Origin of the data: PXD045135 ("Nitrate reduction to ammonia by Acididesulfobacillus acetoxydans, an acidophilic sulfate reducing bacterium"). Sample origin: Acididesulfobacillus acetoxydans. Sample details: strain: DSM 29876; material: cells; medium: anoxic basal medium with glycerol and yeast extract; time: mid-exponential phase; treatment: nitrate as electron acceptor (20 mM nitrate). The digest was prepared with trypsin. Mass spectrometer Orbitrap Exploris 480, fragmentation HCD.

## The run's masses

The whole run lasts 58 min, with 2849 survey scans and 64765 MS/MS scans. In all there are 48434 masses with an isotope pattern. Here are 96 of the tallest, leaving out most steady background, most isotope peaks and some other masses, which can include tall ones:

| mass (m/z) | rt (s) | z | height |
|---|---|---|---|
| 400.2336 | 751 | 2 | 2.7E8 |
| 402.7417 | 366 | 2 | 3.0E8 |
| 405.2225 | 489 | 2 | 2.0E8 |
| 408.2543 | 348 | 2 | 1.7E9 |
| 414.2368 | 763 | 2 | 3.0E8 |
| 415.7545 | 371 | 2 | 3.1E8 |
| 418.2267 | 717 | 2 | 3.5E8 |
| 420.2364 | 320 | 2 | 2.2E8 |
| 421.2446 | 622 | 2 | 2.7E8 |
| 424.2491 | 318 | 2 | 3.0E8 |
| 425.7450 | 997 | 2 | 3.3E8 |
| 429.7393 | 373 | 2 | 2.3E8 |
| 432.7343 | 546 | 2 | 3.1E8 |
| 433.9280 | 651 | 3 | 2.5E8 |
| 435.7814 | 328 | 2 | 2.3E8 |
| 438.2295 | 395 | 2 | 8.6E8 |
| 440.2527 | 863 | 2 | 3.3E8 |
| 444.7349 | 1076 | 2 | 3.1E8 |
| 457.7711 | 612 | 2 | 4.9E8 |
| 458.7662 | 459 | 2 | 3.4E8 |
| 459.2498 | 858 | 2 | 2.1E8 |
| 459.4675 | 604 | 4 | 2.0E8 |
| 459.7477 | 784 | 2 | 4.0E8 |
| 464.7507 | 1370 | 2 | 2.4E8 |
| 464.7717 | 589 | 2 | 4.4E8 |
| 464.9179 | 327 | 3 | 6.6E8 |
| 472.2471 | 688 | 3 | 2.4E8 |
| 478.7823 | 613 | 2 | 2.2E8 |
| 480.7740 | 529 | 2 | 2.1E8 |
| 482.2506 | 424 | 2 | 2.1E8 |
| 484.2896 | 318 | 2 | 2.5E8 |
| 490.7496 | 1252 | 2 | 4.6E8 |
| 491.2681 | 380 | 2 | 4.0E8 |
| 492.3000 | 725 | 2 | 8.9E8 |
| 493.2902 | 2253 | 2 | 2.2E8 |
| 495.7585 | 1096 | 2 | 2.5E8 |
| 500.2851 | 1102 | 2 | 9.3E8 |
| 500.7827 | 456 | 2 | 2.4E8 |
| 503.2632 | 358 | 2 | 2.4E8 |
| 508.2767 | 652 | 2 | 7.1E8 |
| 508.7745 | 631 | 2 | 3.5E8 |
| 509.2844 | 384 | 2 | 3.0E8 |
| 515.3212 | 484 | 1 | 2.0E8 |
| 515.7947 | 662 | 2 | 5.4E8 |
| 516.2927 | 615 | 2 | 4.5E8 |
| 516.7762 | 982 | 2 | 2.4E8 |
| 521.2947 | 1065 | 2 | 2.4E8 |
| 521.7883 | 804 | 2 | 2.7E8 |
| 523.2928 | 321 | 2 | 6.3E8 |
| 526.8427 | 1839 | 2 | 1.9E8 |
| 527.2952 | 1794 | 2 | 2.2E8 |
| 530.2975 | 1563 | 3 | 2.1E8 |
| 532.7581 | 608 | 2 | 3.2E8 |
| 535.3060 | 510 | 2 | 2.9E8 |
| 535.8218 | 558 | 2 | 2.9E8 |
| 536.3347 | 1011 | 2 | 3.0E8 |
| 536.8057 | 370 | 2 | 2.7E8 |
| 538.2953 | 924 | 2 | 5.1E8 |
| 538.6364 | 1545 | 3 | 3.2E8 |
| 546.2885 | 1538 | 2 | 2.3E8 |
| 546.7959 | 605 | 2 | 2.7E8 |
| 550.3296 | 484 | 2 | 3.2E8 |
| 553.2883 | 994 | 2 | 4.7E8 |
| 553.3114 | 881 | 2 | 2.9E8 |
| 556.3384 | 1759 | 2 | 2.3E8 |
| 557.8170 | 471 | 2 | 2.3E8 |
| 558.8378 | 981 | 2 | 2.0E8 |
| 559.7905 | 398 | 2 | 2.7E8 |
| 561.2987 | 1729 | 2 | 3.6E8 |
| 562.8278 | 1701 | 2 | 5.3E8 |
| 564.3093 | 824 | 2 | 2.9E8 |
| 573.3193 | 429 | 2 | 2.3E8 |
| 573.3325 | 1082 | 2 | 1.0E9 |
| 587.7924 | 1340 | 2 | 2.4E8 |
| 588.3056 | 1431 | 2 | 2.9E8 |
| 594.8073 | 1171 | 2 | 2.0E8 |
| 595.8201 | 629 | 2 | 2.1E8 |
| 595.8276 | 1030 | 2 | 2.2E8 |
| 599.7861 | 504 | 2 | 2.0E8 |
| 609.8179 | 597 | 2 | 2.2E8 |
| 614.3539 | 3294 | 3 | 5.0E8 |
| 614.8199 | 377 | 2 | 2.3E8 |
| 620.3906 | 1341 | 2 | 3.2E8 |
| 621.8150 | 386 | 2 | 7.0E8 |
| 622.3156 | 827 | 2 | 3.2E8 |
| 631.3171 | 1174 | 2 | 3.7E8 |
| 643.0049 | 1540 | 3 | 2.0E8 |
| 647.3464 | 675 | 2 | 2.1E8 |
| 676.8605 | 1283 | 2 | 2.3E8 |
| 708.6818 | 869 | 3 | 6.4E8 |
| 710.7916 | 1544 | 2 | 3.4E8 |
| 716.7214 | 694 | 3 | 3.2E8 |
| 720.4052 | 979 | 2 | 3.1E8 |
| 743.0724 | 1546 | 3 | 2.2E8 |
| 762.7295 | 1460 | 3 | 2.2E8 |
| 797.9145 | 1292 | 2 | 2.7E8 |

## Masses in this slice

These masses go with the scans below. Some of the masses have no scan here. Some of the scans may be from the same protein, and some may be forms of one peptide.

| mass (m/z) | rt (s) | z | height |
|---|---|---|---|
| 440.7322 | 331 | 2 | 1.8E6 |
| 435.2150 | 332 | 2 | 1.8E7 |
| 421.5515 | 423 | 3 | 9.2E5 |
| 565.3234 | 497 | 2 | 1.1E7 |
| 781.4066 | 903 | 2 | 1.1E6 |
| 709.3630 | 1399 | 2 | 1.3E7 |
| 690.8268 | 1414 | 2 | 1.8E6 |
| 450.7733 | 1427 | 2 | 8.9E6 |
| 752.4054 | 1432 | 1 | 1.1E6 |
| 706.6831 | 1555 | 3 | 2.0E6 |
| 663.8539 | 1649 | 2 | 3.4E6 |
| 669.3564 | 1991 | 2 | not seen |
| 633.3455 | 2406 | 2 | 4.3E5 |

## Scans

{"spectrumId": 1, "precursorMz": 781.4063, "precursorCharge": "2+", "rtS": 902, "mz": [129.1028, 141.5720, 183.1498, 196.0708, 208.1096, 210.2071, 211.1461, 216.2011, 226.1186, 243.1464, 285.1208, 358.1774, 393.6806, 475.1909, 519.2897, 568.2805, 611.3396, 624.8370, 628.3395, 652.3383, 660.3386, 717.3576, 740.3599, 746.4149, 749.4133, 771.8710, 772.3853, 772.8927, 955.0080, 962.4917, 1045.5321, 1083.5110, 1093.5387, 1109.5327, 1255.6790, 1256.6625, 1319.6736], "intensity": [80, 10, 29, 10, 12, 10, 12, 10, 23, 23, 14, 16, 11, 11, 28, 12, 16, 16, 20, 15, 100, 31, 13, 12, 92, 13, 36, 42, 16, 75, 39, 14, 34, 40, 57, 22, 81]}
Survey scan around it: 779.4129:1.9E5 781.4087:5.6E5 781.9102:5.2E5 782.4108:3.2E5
Peptide candidates:
1) KNPIM[Oxidation]SENISGLSR: 0.90
Matched peaks: 660.3386 (y_12++) | 1319.6736 (y_12+) | 962.4917 (y_9+) | 772.8927 (precursor-NH3++) | 1109.5327 (y_10+) | 1045.5321 (y_10-CH4SO+) | 717.3576 (y_13++) | 183.1498 (int. PI-CO) | 519.2897 (y_5+) | 226.1186 (b_2-NH3+) | 243.1464 (b_2+) | 628.3395 (y_12-CH4SO++) | 746.4149 (y_7+) | 211.1461 (int. PI)

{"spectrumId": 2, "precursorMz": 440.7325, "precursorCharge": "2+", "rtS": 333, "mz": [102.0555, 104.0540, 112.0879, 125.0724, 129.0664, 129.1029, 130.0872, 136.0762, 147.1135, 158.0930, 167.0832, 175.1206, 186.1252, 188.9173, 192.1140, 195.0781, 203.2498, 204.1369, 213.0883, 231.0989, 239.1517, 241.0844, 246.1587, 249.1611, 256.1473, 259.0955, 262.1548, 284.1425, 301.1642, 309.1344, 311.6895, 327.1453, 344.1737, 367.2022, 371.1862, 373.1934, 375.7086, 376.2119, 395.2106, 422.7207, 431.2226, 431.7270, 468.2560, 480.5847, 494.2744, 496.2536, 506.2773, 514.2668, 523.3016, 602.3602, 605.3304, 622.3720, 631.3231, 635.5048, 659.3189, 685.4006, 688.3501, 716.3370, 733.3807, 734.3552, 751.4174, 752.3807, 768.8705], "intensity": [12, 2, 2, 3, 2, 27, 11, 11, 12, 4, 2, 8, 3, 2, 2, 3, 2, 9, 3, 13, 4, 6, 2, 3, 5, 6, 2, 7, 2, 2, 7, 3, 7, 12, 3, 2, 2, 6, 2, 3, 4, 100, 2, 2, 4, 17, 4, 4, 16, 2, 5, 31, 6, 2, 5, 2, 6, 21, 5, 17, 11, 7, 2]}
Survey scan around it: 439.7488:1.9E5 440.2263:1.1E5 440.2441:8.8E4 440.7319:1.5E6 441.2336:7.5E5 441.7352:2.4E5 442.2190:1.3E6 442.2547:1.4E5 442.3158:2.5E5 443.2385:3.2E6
Peptide candidates:
1) EEVRYGK: 0.99
Matched peaks: 431.7270 (precursor-H2O++) | 622.3720 (y_5+) | 129.1029 (y_1-H2O+) | 716.3370 (b_6-H2O+) | 734.3552 (b_6+) | 496.2536 (b_4-H2O+) | 523.3016 (y_4+) | 231.0989 (a_2+) | 102.0555 (a_1+) | 367.2022 (y_3+) | 147.1135 (y_1+) | 136.0762 (Imm-Y) | 130.0872 (y_1-NH3+) | 751.4174 (y_6+) | 204.1369 (y_2+) | 311.6895 (y_5++) | 241.0844 (b_2-H2O+) | 376.2119 (y_6++) | 259.0955 (b_2+) | 659.3189 (b_5-H2O+) | 514.2668 (b_4+) | 506.2773 (y_4-NH3+) | 186.1252 (y_2-H2O+) | 112.0879 (Imm-R-NH3) | 262.1548 (y_4++)

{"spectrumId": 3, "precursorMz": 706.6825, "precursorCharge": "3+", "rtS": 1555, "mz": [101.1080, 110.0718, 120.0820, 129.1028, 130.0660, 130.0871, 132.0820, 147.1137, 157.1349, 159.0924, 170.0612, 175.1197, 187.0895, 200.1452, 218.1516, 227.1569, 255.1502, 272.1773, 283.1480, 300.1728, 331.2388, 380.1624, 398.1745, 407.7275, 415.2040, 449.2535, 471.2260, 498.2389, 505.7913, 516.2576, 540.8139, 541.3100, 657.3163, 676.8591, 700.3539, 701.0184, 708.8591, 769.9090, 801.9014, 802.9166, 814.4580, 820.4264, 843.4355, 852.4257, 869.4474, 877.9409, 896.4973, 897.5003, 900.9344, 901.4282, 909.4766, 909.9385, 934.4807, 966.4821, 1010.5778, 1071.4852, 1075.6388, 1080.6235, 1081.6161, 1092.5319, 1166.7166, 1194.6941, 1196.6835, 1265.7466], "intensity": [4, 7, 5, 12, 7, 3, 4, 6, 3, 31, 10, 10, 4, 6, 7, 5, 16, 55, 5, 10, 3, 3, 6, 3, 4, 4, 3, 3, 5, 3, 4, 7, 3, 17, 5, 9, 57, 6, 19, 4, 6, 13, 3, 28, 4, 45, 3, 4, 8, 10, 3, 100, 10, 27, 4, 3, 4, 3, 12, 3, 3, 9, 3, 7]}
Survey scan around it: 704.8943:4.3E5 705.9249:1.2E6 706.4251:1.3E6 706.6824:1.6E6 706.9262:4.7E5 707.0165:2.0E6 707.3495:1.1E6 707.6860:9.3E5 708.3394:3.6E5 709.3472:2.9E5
Peptide candidates:
1) WIDTWPARPTEEWM[Oxidation]KR: 0.99
Matched peaks: 909.9385 (y_14++) | 708.8591 (y_11++) | 272.1773 (a_2+) | 877.9409 (y_14-CH4SO++) | 159.0924 (Imm-W) | 852.4257 (y_13++) | 966.4821 (y_15++) | 801.9014 (y_12++) | 676.8591 (y_11-CH4SO++) | 820.4264 (y_13-CH4SO++) | 934.4807 (y_15-CH4SO++) | 175.1197 (y_1+) | 300.1728 (b_2+) | 901.4282 (y_14-NH3++) | 900.9344 (y_14-H2O++) | 700.3539 (y_11-NH3++) | 101.1080 (Imm-K) | 415.2040 (b_3+) | 1092.5319 (y_8+) | 498.2389 (y_7++)

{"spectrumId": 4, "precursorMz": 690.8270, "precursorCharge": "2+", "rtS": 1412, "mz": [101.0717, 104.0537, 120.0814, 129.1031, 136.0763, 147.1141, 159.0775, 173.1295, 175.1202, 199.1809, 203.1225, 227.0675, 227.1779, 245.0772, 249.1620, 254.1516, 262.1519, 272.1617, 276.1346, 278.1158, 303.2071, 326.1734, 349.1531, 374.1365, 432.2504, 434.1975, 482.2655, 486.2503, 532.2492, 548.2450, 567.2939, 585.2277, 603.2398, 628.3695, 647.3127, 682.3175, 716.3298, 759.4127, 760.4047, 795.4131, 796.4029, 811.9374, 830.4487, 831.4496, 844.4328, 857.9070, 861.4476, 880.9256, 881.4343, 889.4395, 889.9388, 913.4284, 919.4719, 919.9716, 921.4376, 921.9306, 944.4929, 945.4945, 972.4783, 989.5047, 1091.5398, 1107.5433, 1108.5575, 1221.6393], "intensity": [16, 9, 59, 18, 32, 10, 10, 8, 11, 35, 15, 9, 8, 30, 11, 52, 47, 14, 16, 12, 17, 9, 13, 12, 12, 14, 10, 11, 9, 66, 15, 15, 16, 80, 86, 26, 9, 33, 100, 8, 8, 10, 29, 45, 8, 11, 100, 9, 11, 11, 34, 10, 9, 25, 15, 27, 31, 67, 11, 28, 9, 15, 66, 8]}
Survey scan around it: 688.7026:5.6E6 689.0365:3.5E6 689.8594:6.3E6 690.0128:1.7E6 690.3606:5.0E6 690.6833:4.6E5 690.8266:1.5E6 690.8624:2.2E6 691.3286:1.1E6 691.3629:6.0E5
Peptide candidates:
1) EDFQTLVNGDSR: 0.99
Matched peaks: 861.4476 (y_8+) | 760.4047 (y_7+) | 647.3127 (y_6+) | 548.2450 (y_5+) | 120.0814 (Imm-F) | 262.1519 (y_2+) | 245.0772 (b_2+) | 989.5047 (y_9+) | 682.3175 (precursor-NH3++) | 603.2398 (b_5-H2O+) | 276.1346 (int. FQ) | 101.0717 (Imm-Q) | 434.1975 (y_4+) | 374.1365 (b_3-H2O+) | 175.1202 (y_1+) | 486.2503 (y_9-H2O++) | 972.4783 (y_9-NH3+) | 227.0675 (b_2-H2O+) | 716.3298 (b_6-H2O+)
Looks chimeric with: ASIYNAMPVEGVK (2+), giving 147.1141 (y_1+) | 159.0775 (b_2+) | 272.1617 (b_3+) | 432.2504 (y_4+) | 628.3695 (y_6+) | 759.4127 (y_7+) | 830.4487 (y_8+) | 944.4929 (y_9+)

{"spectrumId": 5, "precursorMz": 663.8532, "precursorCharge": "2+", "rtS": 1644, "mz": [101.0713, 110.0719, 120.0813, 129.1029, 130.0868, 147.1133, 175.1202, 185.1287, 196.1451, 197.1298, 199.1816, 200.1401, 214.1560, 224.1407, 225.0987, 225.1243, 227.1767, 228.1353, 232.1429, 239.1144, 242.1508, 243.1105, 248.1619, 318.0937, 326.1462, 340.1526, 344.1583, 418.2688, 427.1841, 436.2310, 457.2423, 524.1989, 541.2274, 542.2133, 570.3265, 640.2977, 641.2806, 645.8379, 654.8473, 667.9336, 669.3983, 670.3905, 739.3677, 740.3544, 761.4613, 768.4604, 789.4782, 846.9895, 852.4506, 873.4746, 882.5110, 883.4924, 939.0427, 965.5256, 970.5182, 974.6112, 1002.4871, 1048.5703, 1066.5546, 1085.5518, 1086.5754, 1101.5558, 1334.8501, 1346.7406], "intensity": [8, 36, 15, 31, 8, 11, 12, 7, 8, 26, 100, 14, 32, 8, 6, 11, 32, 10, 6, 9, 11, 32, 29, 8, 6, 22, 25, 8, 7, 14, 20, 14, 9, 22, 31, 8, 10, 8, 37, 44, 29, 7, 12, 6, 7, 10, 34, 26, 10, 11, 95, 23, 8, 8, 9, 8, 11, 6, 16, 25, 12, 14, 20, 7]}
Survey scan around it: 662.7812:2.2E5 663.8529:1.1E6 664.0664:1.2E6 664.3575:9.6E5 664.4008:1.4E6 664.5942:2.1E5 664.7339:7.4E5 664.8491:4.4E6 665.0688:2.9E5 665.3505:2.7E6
Peptide candidates:
1) QLDSDVVLLTHS: 0.99
Matched peaks: 199.1816 (int. LL-CO) | 654.8473 (precursor-H2O++) | 110.0719 (Imm-H) | 214.1560 (a_2+) | 243.1105 (y_2+) | 227.1767 (int. LL) | 570.3265 (y_5+) | 669.3983 (y_6+) | 1085.5518 (y_10+) | 344.1583 (y_3+) | 883.4924 (y_8+) | 542.2133 (b_5-NH3+) | 340.1526 (b_3-NH3+) | 457.2423 (y_4+) | 739.3677 (b_7-H2O+) | 225.1243 (b_2-NH3+) | 242.1508 (b_2+) | 768.4604 (y_7+) | 852.4506 (b_8-H2O+) | 641.2806 (b_6-NH3+) | 541.2274 (b_5-H2O+) | 239.1144 (int. TH) | 970.5182 (y_9+) | 101.0713 (a_1+) | 318.0937 (int. DSD) | 965.5256 (b_9-H2O+) | 224.1407 (b_2-H2O+) | 640.2977 (b_6-H2O+) | 427.1841 (b_4-NH3+) | 326.1462 (y_3-H2O+) | 740.3544 (b_7-NH3+) | 225.0987 (y_2-H2O+)

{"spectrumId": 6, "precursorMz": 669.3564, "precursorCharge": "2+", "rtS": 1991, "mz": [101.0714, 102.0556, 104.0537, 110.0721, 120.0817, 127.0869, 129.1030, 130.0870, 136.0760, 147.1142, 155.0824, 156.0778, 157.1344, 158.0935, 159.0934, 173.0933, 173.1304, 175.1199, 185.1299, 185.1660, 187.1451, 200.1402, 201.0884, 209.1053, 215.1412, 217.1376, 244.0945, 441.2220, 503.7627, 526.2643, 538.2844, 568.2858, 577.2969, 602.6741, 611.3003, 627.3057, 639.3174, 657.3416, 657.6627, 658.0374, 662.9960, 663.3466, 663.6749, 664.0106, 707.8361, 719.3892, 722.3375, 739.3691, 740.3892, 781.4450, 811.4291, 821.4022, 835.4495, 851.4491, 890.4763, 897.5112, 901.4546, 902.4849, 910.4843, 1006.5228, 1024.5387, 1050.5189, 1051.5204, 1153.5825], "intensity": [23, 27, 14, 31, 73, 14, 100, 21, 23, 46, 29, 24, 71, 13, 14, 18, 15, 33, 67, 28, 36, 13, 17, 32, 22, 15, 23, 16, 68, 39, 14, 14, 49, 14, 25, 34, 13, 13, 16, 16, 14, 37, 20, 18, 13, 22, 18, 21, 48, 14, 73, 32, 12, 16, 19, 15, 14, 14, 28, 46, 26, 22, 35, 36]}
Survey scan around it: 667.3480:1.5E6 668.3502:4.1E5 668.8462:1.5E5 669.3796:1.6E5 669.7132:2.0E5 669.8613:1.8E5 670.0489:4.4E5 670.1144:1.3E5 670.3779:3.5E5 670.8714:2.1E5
Peptide candidates:
1) ALENVALWHER: 0.99
Matched peaks: 811.4291 (y_6+) | 157.1344 (a_2+) | 503.7627 (y_8-H2O++) | 185.1299 (b_2+) | 577.2969 (y_9++) | 740.3892 (y_5+) | 1006.5228 (y_8-H2O+) | 1153.5825 (y_9+) | 627.3057 (y_4+) | 175.1199 (y_1+) | 110.0721 (Imm-H) | 910.4843 (y_7+) | 102.0556 (Imm-E) | 1024.5387 (y_8+) | 441.2220 (y_3+) | 568.2858 (y_9-H2O++) | 159.0934 (Imm-W) | 158.0935 (y_1-NH3+)

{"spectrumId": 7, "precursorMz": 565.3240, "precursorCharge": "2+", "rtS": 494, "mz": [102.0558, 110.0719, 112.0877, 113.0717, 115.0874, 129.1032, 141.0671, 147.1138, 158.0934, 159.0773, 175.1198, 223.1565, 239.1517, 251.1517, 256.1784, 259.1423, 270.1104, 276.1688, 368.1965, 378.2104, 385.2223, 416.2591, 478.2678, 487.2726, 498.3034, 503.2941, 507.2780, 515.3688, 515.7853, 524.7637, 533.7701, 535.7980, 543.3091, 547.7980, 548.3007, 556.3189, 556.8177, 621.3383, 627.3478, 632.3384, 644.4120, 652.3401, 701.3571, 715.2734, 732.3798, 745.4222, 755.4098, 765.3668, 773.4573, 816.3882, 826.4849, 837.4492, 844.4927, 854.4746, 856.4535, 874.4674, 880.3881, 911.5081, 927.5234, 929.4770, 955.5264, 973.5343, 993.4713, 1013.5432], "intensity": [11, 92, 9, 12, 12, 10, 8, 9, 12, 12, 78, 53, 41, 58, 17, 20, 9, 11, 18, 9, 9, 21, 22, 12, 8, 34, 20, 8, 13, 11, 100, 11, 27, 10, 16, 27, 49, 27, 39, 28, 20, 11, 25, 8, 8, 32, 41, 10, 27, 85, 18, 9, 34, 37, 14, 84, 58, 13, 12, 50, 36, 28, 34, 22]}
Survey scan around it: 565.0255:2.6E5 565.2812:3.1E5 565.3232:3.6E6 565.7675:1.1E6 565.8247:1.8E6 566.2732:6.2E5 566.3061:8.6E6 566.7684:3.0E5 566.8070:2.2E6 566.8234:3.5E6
Peptide candidates:
1) VREIEQVTR: 0.99
Matched peaks: 874.4674 (y_7+) | 175.1198 (y_1+) | 556.8177 (precursor-NH3++) | 239.1517 (b_2-NH3+) | 755.4098 (b_6+) | 627.3478 (b_5+) | 854.4746 (b_7+) | 955.5264 (b_8+) | 503.2941 (y_4+) | 745.4222 (y_6+) | 632.3384 (y_5+) | 556.3189 (precursor-H2O++) | 1013.5432 (y_8-NH3+) | 478.2678 (b_8++) | 259.1423 (y_2-NH3+) | 507.2780 (y_8-NH3++) | 826.4849 (a_7+) | 368.1965 (b_3-NH3+) | 256.1784 (b_2+) | 856.4535 (y_7-H2O+) | 515.7853 (y_8++) | 158.0934 (y_1-NH3+) | 276.1688 (y_2+) | 102.0558 (Imm-E) | 837.4492 (b_7-NH3+) | 378.2104 (b_6++) | 385.2223 (b_3+) | 112.0877 (Imm-R-NH3) | 498.3034 (b_4+)
Looks chimeric with: GTEAEEVIRK (2+), giving 147.1138 (y_1+) | 159.0773 (b_2+) | 515.3688 (y_4+) | 644.4120 (y_5+) | 773.4573 (y_6+) | 844.4927 (y_7+) | 973.5343 (y_8+)

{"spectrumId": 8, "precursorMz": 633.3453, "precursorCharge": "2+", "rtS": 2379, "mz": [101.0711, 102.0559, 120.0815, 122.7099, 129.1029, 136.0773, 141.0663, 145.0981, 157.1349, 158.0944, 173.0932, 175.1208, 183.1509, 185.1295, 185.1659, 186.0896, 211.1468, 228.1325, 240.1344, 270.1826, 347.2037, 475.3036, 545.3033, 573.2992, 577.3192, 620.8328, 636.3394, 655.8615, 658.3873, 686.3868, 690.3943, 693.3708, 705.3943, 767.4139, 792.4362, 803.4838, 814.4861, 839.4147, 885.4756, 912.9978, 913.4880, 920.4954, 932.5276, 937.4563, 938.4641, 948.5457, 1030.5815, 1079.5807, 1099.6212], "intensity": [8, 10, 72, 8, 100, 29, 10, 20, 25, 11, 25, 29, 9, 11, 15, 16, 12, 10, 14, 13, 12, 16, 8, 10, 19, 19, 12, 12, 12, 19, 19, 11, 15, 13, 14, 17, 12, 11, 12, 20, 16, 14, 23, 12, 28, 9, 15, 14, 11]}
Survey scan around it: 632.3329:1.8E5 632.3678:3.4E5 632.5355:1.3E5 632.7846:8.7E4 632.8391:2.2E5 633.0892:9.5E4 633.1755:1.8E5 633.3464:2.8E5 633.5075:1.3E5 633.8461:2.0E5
Peptide candidates:
1) NAFELIIMGTR as its M+1 isotope: 0.99
Matched peaks: 120.0815 (Imm-F) | 175.1208 (y_1+) | 932.5276 (y_8+) | 690.3943 (y_6+) | 577.3192 (y_5+) | 803.4838 (y_7+) | 186.0896 (b_2+) | 1079.5807 (y_9+) | 158.0944 (a_2+) | 102.0559 (Imm-E)

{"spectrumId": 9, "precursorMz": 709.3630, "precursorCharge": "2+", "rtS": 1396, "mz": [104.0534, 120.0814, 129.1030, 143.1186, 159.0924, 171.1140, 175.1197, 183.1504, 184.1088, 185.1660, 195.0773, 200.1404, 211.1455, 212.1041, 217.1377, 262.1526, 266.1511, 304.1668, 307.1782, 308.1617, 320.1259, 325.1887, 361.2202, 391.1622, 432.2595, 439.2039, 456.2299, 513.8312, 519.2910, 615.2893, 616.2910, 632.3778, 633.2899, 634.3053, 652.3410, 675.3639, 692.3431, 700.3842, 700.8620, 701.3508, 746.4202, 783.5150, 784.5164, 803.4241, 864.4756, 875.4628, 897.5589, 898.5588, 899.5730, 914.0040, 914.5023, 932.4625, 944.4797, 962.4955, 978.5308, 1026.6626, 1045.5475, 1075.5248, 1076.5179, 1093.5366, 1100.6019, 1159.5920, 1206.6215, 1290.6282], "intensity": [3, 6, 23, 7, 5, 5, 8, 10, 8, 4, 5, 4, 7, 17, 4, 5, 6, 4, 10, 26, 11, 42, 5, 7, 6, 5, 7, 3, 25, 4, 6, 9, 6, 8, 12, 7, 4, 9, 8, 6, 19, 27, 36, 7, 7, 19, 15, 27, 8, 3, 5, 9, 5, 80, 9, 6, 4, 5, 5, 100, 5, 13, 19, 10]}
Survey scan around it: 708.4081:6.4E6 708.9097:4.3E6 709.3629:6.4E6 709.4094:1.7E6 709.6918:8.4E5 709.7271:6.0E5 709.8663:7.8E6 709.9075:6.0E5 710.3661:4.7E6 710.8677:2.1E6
Against scan 1, this peptide measures about 144.09 Da lighter. Shared peaks include that scan's y_5+, y_7+ and y_9+.
Peptide candidates:
1) NPIMSENISGLSR: 0.99
Matched peaks: 1093.5366 (y_10+) | 962.4955 (y_9+) | 325.1887 (b_3+) | 308.1617 (b_3-NH3+) | 519.2910 (y_5+) | 1206.6215 (y_11+) | 875.4628 (y_8+) | 746.4202 (y_7+) | 212.1041 (b_2+) | 652.3410 (y_12++) | 307.1782 (b_3-H2O+) | 183.1504 (int. PI-CO) | 632.3778 (y_6+) | 184.1088 (a_2+) | 175.1197 (y_1+) | 456.2299 (b_4+) | 143.1186 (int. GL-CO) | 211.1455 (int. PI) | 432.2595 (y_4+) | 195.0773 (b_2-NH3+) | 1076.5179 (y_10-NH3+) | 171.1140 (int. GL) | 262.1526 (y_2+) | 439.2039 (b_4-NH3+) | 1075.5248 (y_10-H2O+) | 944.4797 (y_9-H2O+) | 104.0534 (Imm-M)
Looks chimeric with: KMNLEQWTVGGR (2+), giving 675.3639 (y_6+) | 803.4241 (y_7+) | 932.4625 (y_8+) | 1045.5475 (y_9+) | 1159.5920 (y_10+) | 1290.6282 (y_11+)

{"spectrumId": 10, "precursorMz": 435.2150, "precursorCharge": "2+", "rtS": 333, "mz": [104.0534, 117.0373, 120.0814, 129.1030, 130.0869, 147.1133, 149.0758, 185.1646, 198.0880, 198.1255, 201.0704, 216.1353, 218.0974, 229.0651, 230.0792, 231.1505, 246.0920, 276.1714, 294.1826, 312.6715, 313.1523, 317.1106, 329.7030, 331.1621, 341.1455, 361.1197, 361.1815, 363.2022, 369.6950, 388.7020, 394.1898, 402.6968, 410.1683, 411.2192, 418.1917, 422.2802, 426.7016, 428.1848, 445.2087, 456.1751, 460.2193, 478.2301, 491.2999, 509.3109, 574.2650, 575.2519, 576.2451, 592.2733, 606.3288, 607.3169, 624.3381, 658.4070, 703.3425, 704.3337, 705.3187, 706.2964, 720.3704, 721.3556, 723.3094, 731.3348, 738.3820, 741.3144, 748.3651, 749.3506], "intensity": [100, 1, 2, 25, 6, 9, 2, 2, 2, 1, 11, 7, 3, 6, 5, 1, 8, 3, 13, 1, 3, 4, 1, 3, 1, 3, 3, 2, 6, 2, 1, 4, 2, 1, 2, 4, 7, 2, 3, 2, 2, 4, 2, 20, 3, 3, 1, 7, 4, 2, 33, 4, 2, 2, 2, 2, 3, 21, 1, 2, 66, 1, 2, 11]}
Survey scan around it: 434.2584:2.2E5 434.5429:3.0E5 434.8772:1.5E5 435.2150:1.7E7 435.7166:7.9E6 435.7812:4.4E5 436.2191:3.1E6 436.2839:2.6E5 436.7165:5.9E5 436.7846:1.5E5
Peptide candidates:
1) MNDSKFK: 0.99
Matched peaks: 104.0534 (Imm-M) | 738.3820 (y_6+) | 624.3381 (y_5+) | 129.1030 (y_1-H2O+) | 721.3556 (y_6-NH3+) | 509.3109 (y_4+) | 294.1826 (y_2+) | 147.1133 (y_1+) | 246.0920 (b_2+) | 426.7016 (precursor-NH3++) | 216.1353 (int. SK) | 229.0651 (b_2-NH3+) | 369.6950 (y_6++) | 130.0869 (y_1-NH3+) | 230.0792 (int. ND) | 422.2802 (y_3+) | 478.2301 (int. DSKF) | 606.3288 (y_5-H2O+) | 317.1106 (int. NDS) | 445.2087 (int. NDSK) | 720.3704 (y_6-H2O+) | 276.1714 (y_2-H2O+) | 361.1197 (b_3+) | 361.1815 (y_6-NH3++) | 331.1621 (int. DSK) | 313.1523 (int. DSK-H2O) | 218.0974 (a_2+) | 363.2022 (int. SKF) | 607.3169 (y_5-NH3+) | 491.2999 (y_4-H2O+) | 706.2964 (b_6-NH3+) | 120.0814 (Imm-F) | 576.2451 (b_5+) | 198.1255 (int. SK-H2O) | 723.3094 (b_6+) | 312.6715 (y_5++)

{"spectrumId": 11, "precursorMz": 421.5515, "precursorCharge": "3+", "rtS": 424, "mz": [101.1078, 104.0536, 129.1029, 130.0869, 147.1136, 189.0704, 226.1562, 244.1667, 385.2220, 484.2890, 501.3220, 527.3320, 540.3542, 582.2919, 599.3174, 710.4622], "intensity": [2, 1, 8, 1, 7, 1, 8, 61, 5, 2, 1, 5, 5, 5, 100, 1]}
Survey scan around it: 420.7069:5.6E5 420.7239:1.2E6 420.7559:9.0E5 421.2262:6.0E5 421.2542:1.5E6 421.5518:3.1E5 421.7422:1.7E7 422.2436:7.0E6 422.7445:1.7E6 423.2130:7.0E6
Peptide candidates: unknown

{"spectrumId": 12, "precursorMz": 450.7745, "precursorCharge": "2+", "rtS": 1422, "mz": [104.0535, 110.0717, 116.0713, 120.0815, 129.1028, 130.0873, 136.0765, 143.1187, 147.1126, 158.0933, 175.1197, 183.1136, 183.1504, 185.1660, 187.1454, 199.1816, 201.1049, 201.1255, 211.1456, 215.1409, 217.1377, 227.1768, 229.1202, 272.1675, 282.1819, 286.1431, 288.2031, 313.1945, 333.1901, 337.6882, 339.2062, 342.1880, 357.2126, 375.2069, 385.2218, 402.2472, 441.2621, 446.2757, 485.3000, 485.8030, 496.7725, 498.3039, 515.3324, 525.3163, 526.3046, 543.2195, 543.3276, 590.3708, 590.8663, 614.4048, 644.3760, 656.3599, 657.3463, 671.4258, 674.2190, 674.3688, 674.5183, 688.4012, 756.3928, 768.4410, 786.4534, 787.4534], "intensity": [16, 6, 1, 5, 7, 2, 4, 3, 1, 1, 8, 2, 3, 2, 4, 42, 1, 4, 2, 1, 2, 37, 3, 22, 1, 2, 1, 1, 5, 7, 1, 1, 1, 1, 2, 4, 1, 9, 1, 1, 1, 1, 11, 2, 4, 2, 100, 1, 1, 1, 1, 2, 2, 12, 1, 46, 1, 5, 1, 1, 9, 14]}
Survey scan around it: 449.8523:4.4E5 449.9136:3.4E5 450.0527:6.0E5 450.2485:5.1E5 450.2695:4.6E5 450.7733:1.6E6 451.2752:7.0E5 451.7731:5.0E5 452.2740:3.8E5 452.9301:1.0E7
Peptide candidates:
1) LLMPLASR: 0.99
Matched peaks: 543.3276 (y_5+) | 674.3688 (y_6+) | 199.1816 (a_2+) | 227.1768 (b_2+) | 272.1675 (y_5++) | 104.0535 (Imm-M) | 787.4534 (y_7+) | 446.2757 (y_4+) | 175.1197 (y_1+) | 337.6882 (y_6++) | 333.1901 (y_3+) | 526.3046 (y_5-NH3+) | 183.1504 (int. PL-CO) | 657.3463 (y_6-NH3+) | 211.1456 (int. PL) | 385.2218 (y_7-H2O++) | 525.3163 (y_5-H2O+) | 656.3599 (y_6-H2O+) | 158.0933 (y_1-NH3+) | 282.1819 (int. PLA) | 342.1880 (int. LMP)
Looks chimeric with: LDGVLNLR (2+), giving 229.1202 (b_2+) | 286.1431 (b_3+) | 288.2031 (y_2+) | 402.2472 (y_3+) | 515.3324 (y_4+) | 614.4048 (y_5+) | 671.4258 (y_6+) | 786.4534 (y_7+)

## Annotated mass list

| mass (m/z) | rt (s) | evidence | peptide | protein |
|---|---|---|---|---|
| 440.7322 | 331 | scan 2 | EEVRYGK | Adenylosuccinate lyase (A0A8S0W2T4) |
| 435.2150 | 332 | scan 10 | MNDSKFK | Universal stress protein (A0A8S0W6G9) |
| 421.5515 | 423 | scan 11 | not assigned | - |
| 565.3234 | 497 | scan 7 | VREIEQVTR | Adenylosuccinate lyase (A0A8S0W2T4) |
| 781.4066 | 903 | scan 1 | KNPIM[Oxidation]SENISGLSR | Adenylosuccinate lyase (A0A8S0W2T4) |
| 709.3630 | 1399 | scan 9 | NPIMSENISGLSR | Adenylosuccinate lyase (A0A8S0W2T4) |
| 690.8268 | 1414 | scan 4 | EDFQTLVNGDSR | Adenylosuccinate lyase (A0A8S0W2T4) |
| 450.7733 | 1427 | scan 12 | LLMPLASR | S-adenosyl-L-methionine-dependent methyltransferase (A0A8S0XZ05) |
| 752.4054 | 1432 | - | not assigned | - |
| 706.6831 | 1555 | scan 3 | WIDTWPARPTEEWM[Oxidation]KR | Universal stress protein (A0A8S0W6G9) |
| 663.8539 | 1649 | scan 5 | QLDSDVVLLTHS | S-adenosyl-L-methionine-dependent methyltransferase (A0A8S0XZ05) |
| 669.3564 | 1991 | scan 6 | ALENVALWHER | Adenylosuccinate lyase (A0A8S0W2T4) |
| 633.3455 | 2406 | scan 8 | NAFELIIMGTR as its M+1 isotope | Universal stress protein (A0A8S0W6G9) |

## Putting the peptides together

- Scans 1, 2, 4, 6, 7 and 9: 6 peptides of Adenylosuccinate lyase (DEACI_1631, A0A8S0W2T4). These scans cover residues 59-67, 173-179, 269-282, 291-301 and 387-398 of its 432 residues.
- Scans 3, 8 and 10: 3 peptides of Universal stress protein (DEACI_0468, A0A8S0W6G9). These scans cover residues 1-7, 78-93 and 155-165 of its 216 residues.
- Scans 5 and 12: 2 peptides of S-adenosyl-L-methionine-dependent methyltransferase (DEACI_2914, A0A8S0XZ05). These scans cover residues 274-281 and 289-300 of its 300 residues.